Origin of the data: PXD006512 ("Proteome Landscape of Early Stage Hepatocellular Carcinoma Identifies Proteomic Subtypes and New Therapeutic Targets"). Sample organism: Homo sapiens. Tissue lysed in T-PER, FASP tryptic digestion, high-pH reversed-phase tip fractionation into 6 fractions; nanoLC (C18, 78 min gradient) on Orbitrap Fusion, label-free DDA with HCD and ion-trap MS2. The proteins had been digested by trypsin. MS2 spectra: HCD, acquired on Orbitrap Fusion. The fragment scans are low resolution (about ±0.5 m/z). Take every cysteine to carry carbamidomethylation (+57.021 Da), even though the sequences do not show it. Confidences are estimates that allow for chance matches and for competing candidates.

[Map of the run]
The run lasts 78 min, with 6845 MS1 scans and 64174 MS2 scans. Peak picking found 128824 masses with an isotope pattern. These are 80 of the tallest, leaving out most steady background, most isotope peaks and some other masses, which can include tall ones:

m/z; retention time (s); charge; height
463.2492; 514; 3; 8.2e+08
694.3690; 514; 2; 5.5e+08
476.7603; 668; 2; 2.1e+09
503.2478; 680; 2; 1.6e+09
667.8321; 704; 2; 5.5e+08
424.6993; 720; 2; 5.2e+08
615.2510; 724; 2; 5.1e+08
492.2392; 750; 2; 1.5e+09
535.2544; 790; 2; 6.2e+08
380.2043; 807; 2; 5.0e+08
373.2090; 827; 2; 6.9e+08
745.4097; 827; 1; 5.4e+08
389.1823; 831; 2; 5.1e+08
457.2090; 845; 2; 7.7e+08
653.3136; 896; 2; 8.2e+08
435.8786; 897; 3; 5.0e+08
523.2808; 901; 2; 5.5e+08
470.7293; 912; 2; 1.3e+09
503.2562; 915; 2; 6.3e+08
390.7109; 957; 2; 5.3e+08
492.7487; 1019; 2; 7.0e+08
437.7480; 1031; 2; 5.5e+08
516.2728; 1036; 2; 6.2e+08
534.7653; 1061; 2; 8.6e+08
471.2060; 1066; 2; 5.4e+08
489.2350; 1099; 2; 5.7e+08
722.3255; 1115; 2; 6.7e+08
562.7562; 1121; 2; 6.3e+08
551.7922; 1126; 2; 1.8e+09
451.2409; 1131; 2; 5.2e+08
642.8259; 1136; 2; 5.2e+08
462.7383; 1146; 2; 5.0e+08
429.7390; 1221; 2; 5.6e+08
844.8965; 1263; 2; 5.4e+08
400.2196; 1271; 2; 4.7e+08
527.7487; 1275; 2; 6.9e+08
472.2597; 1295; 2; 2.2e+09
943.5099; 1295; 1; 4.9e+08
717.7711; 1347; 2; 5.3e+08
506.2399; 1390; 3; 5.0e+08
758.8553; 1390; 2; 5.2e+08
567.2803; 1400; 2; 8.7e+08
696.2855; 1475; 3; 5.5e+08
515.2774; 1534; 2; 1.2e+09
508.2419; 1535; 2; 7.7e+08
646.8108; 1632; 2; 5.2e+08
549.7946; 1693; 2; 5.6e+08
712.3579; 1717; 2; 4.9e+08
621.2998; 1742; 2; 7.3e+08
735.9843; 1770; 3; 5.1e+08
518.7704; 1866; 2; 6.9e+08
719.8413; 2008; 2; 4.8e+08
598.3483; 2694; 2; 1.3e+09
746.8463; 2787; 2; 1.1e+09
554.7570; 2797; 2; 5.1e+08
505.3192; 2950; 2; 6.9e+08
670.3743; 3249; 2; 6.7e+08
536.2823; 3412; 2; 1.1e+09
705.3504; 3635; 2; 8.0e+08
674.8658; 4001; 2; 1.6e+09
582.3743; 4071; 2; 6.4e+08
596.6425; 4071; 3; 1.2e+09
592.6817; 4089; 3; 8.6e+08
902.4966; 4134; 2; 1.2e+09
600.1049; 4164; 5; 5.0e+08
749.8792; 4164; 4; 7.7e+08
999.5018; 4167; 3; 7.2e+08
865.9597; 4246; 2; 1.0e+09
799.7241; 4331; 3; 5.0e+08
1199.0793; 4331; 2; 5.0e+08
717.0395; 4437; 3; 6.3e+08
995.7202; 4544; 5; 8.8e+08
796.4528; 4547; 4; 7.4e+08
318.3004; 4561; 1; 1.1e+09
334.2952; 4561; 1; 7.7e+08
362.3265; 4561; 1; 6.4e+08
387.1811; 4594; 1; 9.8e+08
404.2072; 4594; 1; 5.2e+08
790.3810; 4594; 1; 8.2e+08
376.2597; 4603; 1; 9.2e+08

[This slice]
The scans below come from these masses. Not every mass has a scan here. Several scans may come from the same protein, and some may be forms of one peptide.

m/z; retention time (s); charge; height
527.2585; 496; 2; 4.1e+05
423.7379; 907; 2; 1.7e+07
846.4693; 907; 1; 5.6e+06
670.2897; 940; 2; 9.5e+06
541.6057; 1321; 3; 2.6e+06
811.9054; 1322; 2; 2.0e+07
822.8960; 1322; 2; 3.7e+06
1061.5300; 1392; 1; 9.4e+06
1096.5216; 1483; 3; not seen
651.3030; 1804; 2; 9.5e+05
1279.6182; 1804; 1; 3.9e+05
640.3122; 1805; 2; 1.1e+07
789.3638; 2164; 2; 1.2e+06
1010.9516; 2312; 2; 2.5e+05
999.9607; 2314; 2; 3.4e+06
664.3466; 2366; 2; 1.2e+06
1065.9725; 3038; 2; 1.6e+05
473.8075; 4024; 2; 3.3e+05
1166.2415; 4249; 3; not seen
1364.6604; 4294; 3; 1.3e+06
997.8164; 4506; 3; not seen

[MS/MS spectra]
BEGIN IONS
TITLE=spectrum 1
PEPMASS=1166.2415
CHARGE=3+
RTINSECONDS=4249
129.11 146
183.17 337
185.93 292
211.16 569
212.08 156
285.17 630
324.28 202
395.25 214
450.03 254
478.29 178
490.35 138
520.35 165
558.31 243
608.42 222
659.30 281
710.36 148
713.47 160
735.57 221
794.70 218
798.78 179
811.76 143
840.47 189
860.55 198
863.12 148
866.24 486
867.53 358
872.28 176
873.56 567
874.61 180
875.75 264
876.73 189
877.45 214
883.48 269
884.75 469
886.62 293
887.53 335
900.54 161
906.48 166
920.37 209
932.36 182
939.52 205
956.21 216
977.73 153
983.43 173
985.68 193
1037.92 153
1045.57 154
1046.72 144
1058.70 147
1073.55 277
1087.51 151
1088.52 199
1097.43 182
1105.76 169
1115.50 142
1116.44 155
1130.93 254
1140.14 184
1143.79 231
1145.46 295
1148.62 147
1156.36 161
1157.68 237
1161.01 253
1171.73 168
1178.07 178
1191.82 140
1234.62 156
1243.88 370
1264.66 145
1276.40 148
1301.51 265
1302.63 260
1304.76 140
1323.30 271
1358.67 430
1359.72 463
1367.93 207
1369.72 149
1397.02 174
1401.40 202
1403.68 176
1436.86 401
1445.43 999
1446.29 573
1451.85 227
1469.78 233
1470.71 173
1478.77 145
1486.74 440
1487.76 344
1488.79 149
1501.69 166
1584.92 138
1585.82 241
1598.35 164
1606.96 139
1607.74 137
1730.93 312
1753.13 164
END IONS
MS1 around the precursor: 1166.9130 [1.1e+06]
Annotated peaks: y28^2 (1445.43) | b3 (285.17) | y3^2 (211.16) | y13 (1486.74) | y12 (1358.67) | y24^2 (1243.88) | y13 isotope (1487.76) | y9 (1145.46) | y7 (886.62) | b2 (185.93) | y5 (659.30) | y26^2 (1323.30) | y11 (1301.51) | y11 isotope (1302.63) | y4 (558.31) | y14 (1585.82) | b6 (608.42) | y8 (985.68) | b5-NH3 (478.29) | y27^2 (1397.02) | y29^2 (1501.69) | y31^2 (1606.96)
Likeliest peptide: QGVPIIPFGTGTGLEGGVCAVQGGVCVNLTHMDR
Estimated confidence: 98%

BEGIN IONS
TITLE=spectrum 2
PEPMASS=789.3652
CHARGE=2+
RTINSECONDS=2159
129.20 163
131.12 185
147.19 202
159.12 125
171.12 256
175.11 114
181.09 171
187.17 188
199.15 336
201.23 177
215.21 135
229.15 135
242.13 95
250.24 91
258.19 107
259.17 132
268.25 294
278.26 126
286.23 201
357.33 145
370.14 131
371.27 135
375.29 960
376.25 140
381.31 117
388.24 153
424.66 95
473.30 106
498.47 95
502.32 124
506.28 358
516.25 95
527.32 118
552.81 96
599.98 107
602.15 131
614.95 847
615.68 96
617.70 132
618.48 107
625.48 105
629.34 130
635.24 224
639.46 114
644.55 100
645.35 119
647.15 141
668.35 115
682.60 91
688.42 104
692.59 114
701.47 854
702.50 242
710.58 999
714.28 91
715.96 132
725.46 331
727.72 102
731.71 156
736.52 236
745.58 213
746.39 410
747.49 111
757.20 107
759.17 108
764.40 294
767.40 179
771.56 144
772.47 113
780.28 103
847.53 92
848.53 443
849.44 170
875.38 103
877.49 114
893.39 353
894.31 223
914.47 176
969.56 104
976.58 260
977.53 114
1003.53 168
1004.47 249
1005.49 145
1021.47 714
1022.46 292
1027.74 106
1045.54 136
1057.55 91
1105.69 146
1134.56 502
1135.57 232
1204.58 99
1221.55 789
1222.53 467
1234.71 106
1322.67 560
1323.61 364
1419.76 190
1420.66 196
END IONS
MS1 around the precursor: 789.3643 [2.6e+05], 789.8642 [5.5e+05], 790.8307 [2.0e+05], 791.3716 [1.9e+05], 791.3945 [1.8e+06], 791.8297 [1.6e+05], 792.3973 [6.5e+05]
Annotated peaks: y12^2 (710.58) | y3 (375.29) | y12-H2O^2 (701.47) | y10 (1221.55) | y8 (1021.47) | y11 (1322.67) | y9 (1134.56) | y10 isotope (1222.53) | y11 isotope (1323.61) | y4 (506.28) | y7 (893.39) | y6 (764.40) | y8 isotope (1022.46) | y8-NH3 (1004.47) | y9 isotope (1135.57) | y5 (635.24) | y7 isotope (894.31) | y1 (147.19) | y12 isotope (1420.66) | y12 (1419.76) | a2 (131.12) | y8-NH3 isotope (1005.49) | y3 isotope (376.25) | y2 (278.26) | b2 (159.12) | b7-NH3 (668.35) | precursor-H2O^2 (780.28) | y7-H2O (875.38) | y10-NH3 (1204.58)
Likeliest peptide: SAPTSLQEEEMPMK
Estimated confidence: 99%

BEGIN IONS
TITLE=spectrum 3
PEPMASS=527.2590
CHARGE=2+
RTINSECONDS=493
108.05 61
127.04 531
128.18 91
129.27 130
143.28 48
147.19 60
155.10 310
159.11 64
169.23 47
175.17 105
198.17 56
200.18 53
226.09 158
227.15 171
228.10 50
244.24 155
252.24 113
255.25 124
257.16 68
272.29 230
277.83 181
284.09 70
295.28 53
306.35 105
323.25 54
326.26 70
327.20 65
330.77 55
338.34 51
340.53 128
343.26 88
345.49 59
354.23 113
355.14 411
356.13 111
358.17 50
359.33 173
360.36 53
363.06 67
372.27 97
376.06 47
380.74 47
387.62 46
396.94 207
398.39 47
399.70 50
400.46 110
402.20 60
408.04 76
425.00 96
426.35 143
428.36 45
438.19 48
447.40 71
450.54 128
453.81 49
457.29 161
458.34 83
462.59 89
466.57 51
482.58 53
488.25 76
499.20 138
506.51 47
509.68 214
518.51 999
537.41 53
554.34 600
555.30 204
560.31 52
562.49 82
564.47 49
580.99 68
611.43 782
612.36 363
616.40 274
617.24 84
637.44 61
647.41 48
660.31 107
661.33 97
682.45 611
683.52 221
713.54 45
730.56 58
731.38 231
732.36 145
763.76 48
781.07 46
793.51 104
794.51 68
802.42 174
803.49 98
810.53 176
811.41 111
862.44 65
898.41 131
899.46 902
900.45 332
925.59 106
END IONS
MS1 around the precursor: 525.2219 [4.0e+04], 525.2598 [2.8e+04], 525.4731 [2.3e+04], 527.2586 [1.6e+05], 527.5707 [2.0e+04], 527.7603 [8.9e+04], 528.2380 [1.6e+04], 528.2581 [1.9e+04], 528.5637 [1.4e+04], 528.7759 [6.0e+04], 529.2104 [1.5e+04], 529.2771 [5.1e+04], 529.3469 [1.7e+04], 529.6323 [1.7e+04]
Annotated peaks: precursor-H2O^2 (518.51) | y7 (611.43) | y8 (682.45) | y6 (554.34) | b3-NH3 (355.14) | y7 isotope (612.36) | y2 (272.29) | y8 isotope (683.52) | y6 isotope (555.30) | y6^2 (277.83) | y9 (810.53) | b2-NH3 (227.15) | y5 (457.29) | b2-H2O (226.09) | b2 (244.24) | y2-NH3 (255.25) | b3-H2O (354.23) | y9 isotope (811.41) | b3-NH3 isotope (356.13) | y4 (400.46) | y10 (925.59) | y7^2 (306.35) | y1 (175.17) | y9-NH3 (793.51) | b3 (372.27) | y3 (343.26) | y3-NH3 (326.26) | y9-NH3 isotope (794.51) | b10-NH3 (862.44) | b7-NH3 (637.44) | y6-NH3 (537.41)
Likeliest peptide: QDQAGPGGAPR
Estimated confidence: 99%

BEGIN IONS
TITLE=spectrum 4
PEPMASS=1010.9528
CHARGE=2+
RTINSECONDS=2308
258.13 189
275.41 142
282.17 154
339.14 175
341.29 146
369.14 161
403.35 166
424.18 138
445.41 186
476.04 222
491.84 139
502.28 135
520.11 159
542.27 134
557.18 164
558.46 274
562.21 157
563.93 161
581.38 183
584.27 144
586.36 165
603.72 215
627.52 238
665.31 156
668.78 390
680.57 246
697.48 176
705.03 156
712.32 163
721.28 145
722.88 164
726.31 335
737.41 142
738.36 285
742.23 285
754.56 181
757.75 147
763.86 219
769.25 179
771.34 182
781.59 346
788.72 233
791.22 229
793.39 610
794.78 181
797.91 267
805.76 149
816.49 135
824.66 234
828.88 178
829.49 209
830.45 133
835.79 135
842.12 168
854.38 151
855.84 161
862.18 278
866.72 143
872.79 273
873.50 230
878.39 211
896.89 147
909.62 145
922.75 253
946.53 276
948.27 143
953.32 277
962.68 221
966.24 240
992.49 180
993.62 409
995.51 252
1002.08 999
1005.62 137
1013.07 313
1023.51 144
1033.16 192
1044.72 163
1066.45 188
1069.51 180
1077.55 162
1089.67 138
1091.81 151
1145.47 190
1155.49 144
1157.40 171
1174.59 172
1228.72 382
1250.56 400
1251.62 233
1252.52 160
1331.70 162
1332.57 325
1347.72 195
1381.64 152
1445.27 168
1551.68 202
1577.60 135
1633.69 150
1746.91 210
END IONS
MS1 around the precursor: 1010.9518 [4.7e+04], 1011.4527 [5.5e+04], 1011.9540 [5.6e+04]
Annotated peaks: precursor-H2O^2 (1002.08) | b8 (793.39) | y11 (1228.72) | b13 (1332.57) | y18^2 (946.53) | b17 (1746.91) | y14 (1551.68) | y4 (445.41) | b6-H2O (581.38) | b4-H2O (339.14) | y9 (1044.72) | b3-H2O (282.17) | b16 (1633.69) | y2 (275.41)
Likeliest peptide: ELGGLEGDPSPEEDEGIQK with a sodium ion in place of a proton (+21.982 Da) (unlocalised)
Estimated confidence: 30%
Lower-ranked matches: none of these 70%

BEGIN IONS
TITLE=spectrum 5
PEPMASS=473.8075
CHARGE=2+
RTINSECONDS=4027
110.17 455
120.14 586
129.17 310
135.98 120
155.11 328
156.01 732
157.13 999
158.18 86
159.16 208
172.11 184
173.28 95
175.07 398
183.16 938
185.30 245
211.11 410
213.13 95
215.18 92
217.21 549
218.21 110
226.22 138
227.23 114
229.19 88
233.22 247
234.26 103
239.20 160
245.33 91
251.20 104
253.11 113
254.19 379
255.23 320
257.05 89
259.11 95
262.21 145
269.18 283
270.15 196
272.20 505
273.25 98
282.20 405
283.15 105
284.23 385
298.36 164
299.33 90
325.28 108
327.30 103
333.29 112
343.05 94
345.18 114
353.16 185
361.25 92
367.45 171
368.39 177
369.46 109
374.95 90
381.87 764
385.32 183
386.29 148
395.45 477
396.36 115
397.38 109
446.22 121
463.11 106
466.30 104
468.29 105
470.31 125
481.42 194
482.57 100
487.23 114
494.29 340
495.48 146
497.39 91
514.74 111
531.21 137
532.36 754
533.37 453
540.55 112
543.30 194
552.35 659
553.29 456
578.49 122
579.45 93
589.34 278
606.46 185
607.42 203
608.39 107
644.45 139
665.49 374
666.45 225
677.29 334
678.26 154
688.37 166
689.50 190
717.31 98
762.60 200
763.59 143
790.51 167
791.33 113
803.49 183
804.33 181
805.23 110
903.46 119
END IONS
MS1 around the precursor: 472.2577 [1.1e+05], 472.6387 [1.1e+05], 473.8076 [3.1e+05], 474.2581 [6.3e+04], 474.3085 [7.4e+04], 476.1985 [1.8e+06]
Annotated peaks: a2 (157.13) | y7^2 (381.87) | y1 (156.01) | y5 (552.35) | imm H (110.17) | b3 (282.20) | a3 (254.19) | y6 (665.49) | y2 (269.18) | y7 (762.60) | y4 (481.42) | y3 (368.39) | b5 (466.30) | y2-H2O (251.20)
Likeliest peptide: ALPLALVLH
Estimated confidence: 99%

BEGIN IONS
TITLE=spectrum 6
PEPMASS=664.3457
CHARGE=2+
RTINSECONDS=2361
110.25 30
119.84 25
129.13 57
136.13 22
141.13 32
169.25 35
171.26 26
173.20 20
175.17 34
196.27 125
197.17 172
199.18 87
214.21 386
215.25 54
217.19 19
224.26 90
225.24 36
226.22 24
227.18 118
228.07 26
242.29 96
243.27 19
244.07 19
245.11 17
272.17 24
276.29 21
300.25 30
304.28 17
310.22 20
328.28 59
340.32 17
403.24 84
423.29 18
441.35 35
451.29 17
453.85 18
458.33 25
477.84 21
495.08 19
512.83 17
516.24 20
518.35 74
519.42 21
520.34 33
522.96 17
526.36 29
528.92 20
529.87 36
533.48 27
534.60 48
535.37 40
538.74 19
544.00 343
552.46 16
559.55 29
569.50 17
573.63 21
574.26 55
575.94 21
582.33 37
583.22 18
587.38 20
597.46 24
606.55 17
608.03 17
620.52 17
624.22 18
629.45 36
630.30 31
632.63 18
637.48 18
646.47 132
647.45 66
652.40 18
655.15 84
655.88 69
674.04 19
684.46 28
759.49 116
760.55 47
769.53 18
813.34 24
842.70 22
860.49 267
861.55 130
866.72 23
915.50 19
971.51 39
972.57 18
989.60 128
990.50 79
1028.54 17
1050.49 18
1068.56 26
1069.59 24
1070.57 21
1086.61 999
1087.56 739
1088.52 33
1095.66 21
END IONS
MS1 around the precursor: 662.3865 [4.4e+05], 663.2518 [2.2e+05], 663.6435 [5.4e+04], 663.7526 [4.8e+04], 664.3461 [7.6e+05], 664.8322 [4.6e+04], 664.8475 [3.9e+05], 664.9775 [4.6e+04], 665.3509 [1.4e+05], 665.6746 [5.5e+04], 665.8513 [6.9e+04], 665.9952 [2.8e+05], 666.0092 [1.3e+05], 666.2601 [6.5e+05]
Annotated peaks: y9 (1086.61) | y9 isotope (1087.56) | a2 (214.21) | y9^2 (544.00) | y7 (860.49) | y5 (646.47) | y7 isotope (861.55) | y8 (989.60) | y6 (759.49) | b2 (242.29) | b2-H2O (224.26) | precursor-H2O^2 (655.15) | y3 (403.24) | y8 isotope (990.50) | y4 (518.35) | y5 isotope (647.45) | y6 isotope (760.55) | y8-H2O (971.51) | y5-NH3 (629.45) | y1 (175.17) | y9-H2O (1068.56) | y4 isotope (519.42) | y2 (304.28)
Likeliest peptide: QLPETIQDVER
Estimated confidence: 99%

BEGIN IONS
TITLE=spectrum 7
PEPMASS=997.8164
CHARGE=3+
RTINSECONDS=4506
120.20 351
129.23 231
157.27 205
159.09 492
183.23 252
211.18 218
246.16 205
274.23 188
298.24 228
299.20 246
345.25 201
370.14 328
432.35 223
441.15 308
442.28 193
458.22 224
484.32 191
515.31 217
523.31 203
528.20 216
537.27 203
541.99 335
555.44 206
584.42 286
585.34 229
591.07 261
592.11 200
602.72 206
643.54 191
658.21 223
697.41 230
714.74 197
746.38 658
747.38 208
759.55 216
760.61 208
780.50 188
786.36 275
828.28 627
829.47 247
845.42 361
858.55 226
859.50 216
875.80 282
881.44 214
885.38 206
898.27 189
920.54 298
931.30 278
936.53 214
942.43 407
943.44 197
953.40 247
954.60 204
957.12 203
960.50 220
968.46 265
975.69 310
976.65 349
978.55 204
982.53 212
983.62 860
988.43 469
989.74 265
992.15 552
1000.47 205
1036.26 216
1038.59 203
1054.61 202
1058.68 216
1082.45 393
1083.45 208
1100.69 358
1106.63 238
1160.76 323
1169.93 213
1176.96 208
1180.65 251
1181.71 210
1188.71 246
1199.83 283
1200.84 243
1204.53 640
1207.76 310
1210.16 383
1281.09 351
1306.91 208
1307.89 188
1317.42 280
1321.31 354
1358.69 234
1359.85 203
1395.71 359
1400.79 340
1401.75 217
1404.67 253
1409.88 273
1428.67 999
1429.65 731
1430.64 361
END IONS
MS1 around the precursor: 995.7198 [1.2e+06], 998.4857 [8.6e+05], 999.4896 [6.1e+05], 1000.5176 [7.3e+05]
Annotated peaks: -
Likeliest peptide: unidentified

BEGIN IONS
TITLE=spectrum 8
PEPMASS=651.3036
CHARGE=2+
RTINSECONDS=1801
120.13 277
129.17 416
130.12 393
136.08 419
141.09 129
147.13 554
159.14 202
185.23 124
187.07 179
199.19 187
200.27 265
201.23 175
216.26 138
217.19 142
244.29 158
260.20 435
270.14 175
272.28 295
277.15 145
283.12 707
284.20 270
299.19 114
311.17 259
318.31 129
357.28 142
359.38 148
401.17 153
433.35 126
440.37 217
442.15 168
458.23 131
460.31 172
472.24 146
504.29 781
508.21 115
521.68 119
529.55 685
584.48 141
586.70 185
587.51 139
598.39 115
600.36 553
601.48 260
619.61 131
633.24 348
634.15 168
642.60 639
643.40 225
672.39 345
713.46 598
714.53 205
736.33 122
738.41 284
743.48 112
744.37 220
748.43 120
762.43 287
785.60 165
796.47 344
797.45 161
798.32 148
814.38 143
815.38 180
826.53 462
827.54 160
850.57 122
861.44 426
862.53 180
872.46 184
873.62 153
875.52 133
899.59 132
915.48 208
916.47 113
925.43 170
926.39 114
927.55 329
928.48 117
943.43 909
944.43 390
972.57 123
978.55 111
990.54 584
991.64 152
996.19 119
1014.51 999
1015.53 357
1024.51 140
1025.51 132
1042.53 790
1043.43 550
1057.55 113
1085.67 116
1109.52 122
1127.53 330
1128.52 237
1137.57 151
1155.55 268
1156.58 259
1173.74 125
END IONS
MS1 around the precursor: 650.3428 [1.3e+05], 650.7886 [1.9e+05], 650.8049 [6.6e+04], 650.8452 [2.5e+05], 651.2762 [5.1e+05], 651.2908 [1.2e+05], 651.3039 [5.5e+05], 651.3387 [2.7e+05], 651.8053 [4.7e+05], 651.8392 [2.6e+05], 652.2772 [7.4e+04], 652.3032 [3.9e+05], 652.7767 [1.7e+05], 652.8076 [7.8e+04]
Annotated peaks: b8 (943.43) | b9 (1042.53) | y9^2 (529.55) | precursor-H2O^2 (642.60) | y1 (147.13) | b9 isotope (1043.43) | y2 (260.20) | imm Y (136.08) | y1-H2O (129.17) | b8 isotope (944.43) | b10 (1155.55) | b6 (744.37) | y7 (872.46) | b7 (815.38) | b8-H2O (925.43) | b10-H2O (1137.57) | y3 (359.38) | a2 (217.19) | b9-H2O (1024.51) | y9 (1057.55)
Likeliest peptide: EDGQEYAQVIK plus a sodium ion in place of a proton (+21.982 Da), site not determined
Estimated confidence: 90%

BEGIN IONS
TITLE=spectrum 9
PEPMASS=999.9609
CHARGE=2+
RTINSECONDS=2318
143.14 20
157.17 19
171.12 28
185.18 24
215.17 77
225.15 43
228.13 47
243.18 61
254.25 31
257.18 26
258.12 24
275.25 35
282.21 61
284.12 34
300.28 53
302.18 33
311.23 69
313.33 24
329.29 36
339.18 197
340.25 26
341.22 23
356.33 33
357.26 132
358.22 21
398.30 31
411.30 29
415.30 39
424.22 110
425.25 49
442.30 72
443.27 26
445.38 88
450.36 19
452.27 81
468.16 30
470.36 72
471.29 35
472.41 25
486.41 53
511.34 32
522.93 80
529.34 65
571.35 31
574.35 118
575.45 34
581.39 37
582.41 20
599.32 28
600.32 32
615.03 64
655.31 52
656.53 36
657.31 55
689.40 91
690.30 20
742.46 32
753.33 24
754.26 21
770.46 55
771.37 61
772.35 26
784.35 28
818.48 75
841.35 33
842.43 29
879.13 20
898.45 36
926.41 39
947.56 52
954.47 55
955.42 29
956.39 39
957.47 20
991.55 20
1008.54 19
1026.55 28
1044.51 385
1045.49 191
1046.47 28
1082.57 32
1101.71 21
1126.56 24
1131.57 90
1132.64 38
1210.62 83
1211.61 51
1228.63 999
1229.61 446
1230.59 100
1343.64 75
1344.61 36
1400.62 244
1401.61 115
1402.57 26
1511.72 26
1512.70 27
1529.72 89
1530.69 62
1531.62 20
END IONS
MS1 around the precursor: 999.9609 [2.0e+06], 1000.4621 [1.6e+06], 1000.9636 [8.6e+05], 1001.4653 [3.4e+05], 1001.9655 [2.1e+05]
Annotated peaks: y11 (1228.63) | y11 isotope (1229.61) | y9 (1044.51) | y13 (1400.62) | b4-H2O (339.18) | y9 isotope (1045.49) | b4 (357.26) | y5 (574.35) | y13 isotope (1401.61) | y6 (689.40) | y10 (1131.57) | y14 (1529.72) | y4 (445.38) | y11-H2O (1210.62) | b5-H2O (452.27) | y9^2 (522.93) | a2 (215.17) | y12 (1343.64) | y7 (818.48) | b5 (470.36) | a5 (442.30) | y14 isotope (1530.69) | b8 (771.37) | b2 (243.18) | b3-H2O (282.21) | b3 (300.28) | y8 (947.56) | b2-H2O (225.15) | y10 isotope (1132.64) | b6-H2O (581.39) | a4 (329.29) | y12 isotope (1344.61) | y2 (275.25) | y5 isotope (575.45) | a6 (571.35) | b6 (599.32) | y9-H2O (1026.55) | y14-NH3 (1512.70) | y2-H2O (257.18) | y14-H2O (1511.72) | b8 isotope (772.35) | b8-H2O (753.33) | b4 isotope (358.22) | y6 isotope (690.30)
Likeliest peptide: ELGGLEGDPSPEEDEGIQK
Estimated confidence: 99%

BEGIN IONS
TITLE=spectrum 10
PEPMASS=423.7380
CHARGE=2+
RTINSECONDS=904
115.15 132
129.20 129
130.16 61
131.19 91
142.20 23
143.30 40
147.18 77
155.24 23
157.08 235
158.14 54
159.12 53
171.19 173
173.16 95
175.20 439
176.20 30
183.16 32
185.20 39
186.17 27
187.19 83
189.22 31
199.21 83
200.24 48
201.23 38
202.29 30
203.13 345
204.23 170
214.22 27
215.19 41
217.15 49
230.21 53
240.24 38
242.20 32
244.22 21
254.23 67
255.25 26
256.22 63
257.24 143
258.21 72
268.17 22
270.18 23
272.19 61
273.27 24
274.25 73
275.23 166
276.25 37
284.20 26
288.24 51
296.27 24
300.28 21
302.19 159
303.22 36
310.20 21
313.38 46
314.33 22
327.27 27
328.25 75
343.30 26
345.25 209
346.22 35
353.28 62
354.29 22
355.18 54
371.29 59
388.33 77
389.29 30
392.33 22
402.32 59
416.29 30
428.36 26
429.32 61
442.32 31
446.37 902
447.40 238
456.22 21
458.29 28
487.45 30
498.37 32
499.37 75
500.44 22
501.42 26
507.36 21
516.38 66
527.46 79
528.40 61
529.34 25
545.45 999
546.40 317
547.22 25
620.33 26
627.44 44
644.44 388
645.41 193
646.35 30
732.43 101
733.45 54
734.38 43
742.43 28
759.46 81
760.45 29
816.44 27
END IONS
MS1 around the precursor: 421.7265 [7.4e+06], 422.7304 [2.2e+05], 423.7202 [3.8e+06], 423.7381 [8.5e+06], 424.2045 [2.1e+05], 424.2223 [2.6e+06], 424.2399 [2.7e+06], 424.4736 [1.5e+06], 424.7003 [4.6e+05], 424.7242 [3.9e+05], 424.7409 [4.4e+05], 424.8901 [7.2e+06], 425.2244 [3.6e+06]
Annotated peaks: y5 (545.45) | y4 (446.37) | y1 (175.20) | y6 (644.44) | b2 (203.13) | y5 isotope (546.40) | y4 isotope (447.40) | y1-H2O (157.08) | y3 (345.25) | y6 isotope (645.41) | b3 (302.19) | y2-NH3 (257.24) | y7 (759.46) | y3-NH3 (328.25) | y2-H2O (256.22) | y4-NH3 (429.32) | y6-NH3 (627.44) | b2-H2O (185.20) | y7 isotope (760.45) | y7-NH3 (742.43) | y3-H2O (327.27) | y4-H2O (428.36) | b3-H2O (284.20)
Likeliest peptide: SDVVTAVR
Estimated confidence: 99%

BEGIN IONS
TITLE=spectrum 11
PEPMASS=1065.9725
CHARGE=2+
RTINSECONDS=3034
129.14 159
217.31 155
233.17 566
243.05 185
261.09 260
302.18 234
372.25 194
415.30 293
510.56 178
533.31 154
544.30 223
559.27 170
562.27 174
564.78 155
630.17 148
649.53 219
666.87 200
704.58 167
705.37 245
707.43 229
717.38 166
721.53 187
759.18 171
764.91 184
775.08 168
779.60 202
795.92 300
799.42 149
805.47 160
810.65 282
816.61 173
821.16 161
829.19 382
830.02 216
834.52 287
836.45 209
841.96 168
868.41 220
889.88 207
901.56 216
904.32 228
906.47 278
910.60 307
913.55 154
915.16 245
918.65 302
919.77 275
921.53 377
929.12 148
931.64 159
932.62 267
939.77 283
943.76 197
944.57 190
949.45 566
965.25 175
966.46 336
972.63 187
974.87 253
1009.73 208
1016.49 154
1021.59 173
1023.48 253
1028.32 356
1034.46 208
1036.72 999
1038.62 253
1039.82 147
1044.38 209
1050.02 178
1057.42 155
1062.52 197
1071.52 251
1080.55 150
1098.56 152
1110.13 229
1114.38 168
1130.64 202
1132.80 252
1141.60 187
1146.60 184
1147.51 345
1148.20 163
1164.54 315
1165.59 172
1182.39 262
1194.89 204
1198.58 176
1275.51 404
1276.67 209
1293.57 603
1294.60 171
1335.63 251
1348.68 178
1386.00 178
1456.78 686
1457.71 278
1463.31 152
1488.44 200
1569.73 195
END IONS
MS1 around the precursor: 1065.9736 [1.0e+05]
Annotated peaks: y9 (1036.72) | y12 (1456.78) | y11 (1293.57) | y8 (949.45) | a2 (233.17) | y10-NH3 (1147.51) | y10 (1164.54) | b4-H2O (415.30) | y7 (834.52) | y12 isotope (1457.71) | b10 (1182.39) | b2 (261.09) | y6 (705.37) | b5-H2O (544.30) | y13 (1569.73) | b2-H2O (243.05) | b5 (562.27) | y10 isotope (1165.59) | y11 isotope (1294.60) | y5-NH3 (559.27) | y1-H2O (129.14)
Likeliest peptide: FLGDELYEQSDEEQDSVK
Estimated confidence: 99%

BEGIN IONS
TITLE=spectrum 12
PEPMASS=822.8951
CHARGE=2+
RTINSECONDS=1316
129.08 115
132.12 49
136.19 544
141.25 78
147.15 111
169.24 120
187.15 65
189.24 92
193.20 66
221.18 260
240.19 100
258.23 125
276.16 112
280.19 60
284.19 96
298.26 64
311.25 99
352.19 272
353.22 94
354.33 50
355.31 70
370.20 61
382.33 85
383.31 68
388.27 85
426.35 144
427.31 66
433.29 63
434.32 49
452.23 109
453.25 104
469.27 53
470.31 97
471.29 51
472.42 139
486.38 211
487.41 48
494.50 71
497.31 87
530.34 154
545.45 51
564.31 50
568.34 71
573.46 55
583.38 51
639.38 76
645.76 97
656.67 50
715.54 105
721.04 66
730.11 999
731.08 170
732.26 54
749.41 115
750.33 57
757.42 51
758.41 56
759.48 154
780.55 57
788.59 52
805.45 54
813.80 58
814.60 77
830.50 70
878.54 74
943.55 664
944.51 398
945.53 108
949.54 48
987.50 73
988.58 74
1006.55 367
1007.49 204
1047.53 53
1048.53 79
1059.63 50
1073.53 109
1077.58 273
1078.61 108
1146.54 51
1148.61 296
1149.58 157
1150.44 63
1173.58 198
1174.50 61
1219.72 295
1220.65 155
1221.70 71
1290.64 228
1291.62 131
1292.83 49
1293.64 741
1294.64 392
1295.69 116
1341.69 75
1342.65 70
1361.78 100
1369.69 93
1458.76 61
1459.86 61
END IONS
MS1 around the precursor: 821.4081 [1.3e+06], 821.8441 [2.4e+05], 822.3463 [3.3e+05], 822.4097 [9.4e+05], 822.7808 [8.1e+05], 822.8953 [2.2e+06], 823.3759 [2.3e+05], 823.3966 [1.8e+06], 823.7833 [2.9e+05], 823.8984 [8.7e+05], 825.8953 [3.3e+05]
Annotated peaks: y16^2 (730.11) | y10 (1006.55) | y12 (1148.61) | y13 (1219.72) | y11 (1077.58) | y14 (1290.64) | y10 isotope (1007.49) | b14 (1173.58) | y12 isotope (1149.58) | y13 isotope (1220.65) | y11-H2O^2 (530.34) | b5 (426.35) | y4 (472.42) | y14 isotope (1291.62) | y2-H2O (258.23) | y1-H2O (129.08) | y2 (276.16) | y1 (147.15) | y11 isotope (1078.61) | y15 (1361.78) | b3 (284.19) | b16 (1369.69) | b6 (497.31) | b8 (639.38) | a16 (1341.69) | y10-H2O (988.58) | a12 (987.50) | b7 (568.34) | b4 (355.31) | b2 (187.15) | b14 isotope (1174.50) | y16 isotope (1459.86) | y16 (1458.76) | y8 (758.41) | a6 (469.27) | y11-H2O (1059.63)
Likeliest peptide: GEPAAAAAPEAGASPVEK and a sodium ion in place of a proton (+21.982 Da), position not fixed by the fragments
Estimated confidence: 90%

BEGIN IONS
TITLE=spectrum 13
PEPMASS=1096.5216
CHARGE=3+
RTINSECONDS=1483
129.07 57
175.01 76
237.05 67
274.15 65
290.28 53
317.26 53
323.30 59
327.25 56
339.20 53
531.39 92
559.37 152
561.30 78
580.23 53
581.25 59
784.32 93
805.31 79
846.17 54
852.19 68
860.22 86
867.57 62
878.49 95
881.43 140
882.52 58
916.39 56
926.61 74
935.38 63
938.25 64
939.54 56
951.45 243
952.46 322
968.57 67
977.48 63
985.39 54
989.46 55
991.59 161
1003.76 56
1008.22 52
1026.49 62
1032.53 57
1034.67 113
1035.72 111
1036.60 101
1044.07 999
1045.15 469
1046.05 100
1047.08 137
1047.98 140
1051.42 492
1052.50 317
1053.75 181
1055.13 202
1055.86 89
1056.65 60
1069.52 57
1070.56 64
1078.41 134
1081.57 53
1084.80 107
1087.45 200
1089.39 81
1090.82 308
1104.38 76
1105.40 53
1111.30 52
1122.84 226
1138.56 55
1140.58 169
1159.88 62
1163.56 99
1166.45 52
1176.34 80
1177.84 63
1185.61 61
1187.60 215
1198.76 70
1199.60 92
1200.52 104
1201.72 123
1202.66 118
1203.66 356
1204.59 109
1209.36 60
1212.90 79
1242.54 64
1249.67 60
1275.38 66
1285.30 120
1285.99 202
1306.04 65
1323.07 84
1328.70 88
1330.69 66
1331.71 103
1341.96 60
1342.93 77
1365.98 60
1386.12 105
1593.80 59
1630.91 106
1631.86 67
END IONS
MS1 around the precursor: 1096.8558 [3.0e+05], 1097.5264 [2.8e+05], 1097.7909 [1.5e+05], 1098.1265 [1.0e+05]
Annotated peaks: -
Likeliest peptide: unidentified

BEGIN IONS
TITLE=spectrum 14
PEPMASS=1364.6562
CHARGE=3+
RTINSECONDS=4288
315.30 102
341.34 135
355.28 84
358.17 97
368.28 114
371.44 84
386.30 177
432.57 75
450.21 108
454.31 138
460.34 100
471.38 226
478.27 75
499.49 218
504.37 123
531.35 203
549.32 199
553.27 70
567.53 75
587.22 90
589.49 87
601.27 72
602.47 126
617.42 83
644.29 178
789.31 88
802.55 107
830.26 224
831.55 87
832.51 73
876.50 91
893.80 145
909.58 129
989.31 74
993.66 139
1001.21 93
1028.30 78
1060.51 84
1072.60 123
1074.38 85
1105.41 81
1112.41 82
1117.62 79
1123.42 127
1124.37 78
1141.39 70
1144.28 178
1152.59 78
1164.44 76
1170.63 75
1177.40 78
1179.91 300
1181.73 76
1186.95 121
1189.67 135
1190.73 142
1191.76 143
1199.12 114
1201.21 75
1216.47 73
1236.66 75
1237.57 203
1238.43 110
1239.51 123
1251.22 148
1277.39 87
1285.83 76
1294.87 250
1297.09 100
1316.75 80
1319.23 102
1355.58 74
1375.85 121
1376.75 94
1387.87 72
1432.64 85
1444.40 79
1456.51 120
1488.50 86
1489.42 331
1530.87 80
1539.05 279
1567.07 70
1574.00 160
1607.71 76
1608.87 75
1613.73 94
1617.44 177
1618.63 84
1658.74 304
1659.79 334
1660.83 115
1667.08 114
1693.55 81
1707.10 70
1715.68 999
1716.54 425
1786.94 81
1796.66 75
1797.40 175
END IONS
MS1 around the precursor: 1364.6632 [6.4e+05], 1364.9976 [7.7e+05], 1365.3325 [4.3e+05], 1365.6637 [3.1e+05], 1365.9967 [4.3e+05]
Annotated peaks: -
Likeliest peptide: unidentified

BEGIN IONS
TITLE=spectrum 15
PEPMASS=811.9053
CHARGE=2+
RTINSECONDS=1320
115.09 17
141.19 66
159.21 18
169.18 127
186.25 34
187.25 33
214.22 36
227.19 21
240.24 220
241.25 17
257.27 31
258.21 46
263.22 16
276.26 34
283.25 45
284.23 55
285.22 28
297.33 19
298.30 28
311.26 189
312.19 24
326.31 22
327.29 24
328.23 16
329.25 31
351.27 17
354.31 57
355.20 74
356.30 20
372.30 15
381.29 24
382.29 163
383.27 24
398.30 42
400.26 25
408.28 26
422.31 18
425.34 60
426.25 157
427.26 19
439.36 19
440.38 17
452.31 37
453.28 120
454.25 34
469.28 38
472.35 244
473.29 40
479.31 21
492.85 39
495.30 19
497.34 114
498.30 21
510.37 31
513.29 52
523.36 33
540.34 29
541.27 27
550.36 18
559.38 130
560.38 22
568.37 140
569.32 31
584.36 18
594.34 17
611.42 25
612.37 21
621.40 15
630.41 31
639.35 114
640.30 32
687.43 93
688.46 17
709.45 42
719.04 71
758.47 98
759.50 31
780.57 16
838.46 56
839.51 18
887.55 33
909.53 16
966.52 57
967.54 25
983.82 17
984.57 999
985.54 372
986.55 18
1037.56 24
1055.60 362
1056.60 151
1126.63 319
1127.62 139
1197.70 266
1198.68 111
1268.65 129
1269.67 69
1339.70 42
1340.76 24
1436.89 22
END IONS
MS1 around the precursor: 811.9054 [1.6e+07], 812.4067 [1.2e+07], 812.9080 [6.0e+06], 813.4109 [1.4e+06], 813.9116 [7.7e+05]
Compared with scan 12, the neutral mass is about 21.98 Da lighter. Shared peaks include that scan's b4, b5, b6, b7, b8, y2, y4 and y8. Moved by the same mass: that scan's y10 to 984.57, y11 to 1055.60, y12 to 1126.63, y13 to 1197.70, y14 to 1268.65.
Annotated peaks: y10 (984.57) | y10 isotope (985.54) | y11 (1055.60) | y12 (1126.63) | y13 (1197.70) | y4 (472.35) | b5 (426.25) | y11 isotope (1056.60) | b7 (568.37) | y12 isotope (1127.62) | y5 (559.38) | y14 (1268.65) | b2-H2O (169.18) | b8 (639.35) | b6 (497.34) | y13 isotope (1198.68) | y8 (758.47) | y7 (687.43) | b4 (355.20) | y16^2 (719.04) | y14 isotope (1269.67) | y10-H2O (966.52) | b3 (284.23) | y2-H2O (258.21) | y15 (1339.70) | a5 (398.30) | y4 isotope (473.29) | y10^2 (492.85) | a6 (469.28) | y2 (276.26) | y9 (887.55) | b8 isotope (640.30) | b7 isotope (569.32) | y6 (630.41) | y8 isotope (759.50) | a7 (540.34) | b5-H2O (408.28) | a8 (611.42) | y11-H2O (1037.56) | a4 (327.29) | y15 isotope (1340.76) | y16 (1436.89) | y5 isotope (560.38) | b6-H2O (479.31) | b6 isotope (498.30) | b4 isotope (356.30) | b5 isotope (427.26) | b7-H2O (550.36) | y7 isotope (688.46) | b8-H2O (621.40)
Likeliest peptide: GEPAAAAAPEAGASPVEK
Estimated confidence: 99%

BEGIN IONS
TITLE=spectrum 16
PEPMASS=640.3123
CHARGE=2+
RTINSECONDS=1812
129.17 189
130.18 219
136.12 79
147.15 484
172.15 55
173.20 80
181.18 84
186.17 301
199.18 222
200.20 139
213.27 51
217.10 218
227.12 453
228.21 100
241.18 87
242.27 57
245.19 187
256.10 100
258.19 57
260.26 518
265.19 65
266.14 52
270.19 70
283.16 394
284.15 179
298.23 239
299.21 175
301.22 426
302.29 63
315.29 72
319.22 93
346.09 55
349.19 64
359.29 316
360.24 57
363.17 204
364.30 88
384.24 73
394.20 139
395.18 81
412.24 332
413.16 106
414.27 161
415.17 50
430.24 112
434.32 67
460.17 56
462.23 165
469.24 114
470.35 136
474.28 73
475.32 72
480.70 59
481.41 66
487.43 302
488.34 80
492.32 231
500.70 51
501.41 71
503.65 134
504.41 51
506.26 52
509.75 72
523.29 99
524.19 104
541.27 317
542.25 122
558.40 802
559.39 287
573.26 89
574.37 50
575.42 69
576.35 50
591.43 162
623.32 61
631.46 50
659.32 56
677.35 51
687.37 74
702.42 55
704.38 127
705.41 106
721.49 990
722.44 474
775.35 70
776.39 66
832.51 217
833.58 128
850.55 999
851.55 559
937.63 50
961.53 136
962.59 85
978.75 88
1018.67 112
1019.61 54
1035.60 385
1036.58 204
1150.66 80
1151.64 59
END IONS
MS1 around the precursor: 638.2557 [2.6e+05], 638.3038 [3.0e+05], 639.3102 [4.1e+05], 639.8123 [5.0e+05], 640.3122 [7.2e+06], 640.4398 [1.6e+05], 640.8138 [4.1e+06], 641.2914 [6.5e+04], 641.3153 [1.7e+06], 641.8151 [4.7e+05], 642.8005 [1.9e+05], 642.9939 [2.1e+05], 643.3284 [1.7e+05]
Against scan 8, this peptide measures about 21.98 Da lighter. The peaks in common include scan 8's y1, y2 and y3. Shifted by that mass: scan 8's y7 to 850.55, y9 to 1035.60.
Annotated peaks: y7 (850.55) | y6 (721.49) | y5 (558.40) | y7 isotope (851.55) | y2 (260.26) | y1 (147.15) | y6 isotope (722.44) | b2-H2O (227.12) | y9 (1035.60) | b4-H2O (412.24) | b5-H2O (541.27) | y3 (359.29) | y4 (487.43) | y5 isotope (559.39) | y1-NH3 (130.18) | a2 (217.10) | y7-H2O (832.51) | y9 isotope (1036.58) | y1-H2O (129.17) | b2 (245.19) | y4-NH3 (470.35) | y8-NH3 (961.53) | y7-H2O isotope (833.58) | b6-H2O or y6-NH3 (704.38) | b4 (430.24) | y8-NH3 isotope (962.59) | y4 isotope (488.34) | y10 (1150.66) | imm Y (136.12) | b7-H2O (775.35) | y10 isotope (1151.64) | y3 isotope (360.24) | precursor-H2O^2 (631.46)
Likeliest peptide: EDGQEYAQVIK
Estimated confidence: 99%

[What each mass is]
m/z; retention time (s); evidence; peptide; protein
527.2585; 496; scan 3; QDQAGPGGAPR; CLPTM1
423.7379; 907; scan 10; SDVVTAVR; OAT
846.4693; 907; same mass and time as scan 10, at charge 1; SDVVTAVR; OAT
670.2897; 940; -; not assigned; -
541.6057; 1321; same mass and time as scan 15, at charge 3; GEPAAAAAPEAGASPVEK; MARCKS
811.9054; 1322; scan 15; GEPAAAAAPEAGASPVEK; MARCKS
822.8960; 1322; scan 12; GEPAAAAAPEAGASPVEK with a sodium ion in place of a proton (+21.982 Da); the site is not settled; MARCKS
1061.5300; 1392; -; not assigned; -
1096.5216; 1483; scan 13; not assigned; -
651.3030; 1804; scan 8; EDGQEYAQVIK with a sodium ion in place of a proton (+21.982 Da) (unlocalised); EIF1AY (or a close relative)
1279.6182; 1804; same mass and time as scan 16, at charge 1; EDGQEYAQVIK; EIF1AY (or a close relative)
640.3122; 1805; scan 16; EDGQEYAQVIK; EIF1AY (or a close relative)
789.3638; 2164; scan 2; SAPTSLQEEEMPMK; SLC22A7
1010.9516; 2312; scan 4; ELGGLEGDPSPEEDEGIQK and a sodium ion in place of a proton (+21.982 Da), position not fixed by the fragments (only a guess); CNPY3, if the peptide is right
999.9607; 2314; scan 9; ELGGLEGDPSPEEDEGIQK; CNPY3
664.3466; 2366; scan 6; QLPETIQDVER; SLC22A7
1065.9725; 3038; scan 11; FLGDELYEQSDEEQDSVK; CLPTM1
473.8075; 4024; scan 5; ALPLALVLH; TYMP
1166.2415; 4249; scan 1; QGVPIIPFGTGTGLEGGVCAVQGGVCVNLTHMDR; LDHD
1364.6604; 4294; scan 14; not assigned; -
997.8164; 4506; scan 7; not assigned; -

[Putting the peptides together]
- Scans 2 and 6: 2 peptides of Solute carrier family 22 member 7 (SLC22A7, Q9Y694). These scans cover residues 519-529 and 531-544 of its 548 residues.
- Scans 3 and 11: 2 peptides of Putative lipid scramblase CLPTM1 (CLPTM1, O96005). These scans cover residues 80-90 and 329-346 of its 669 residues.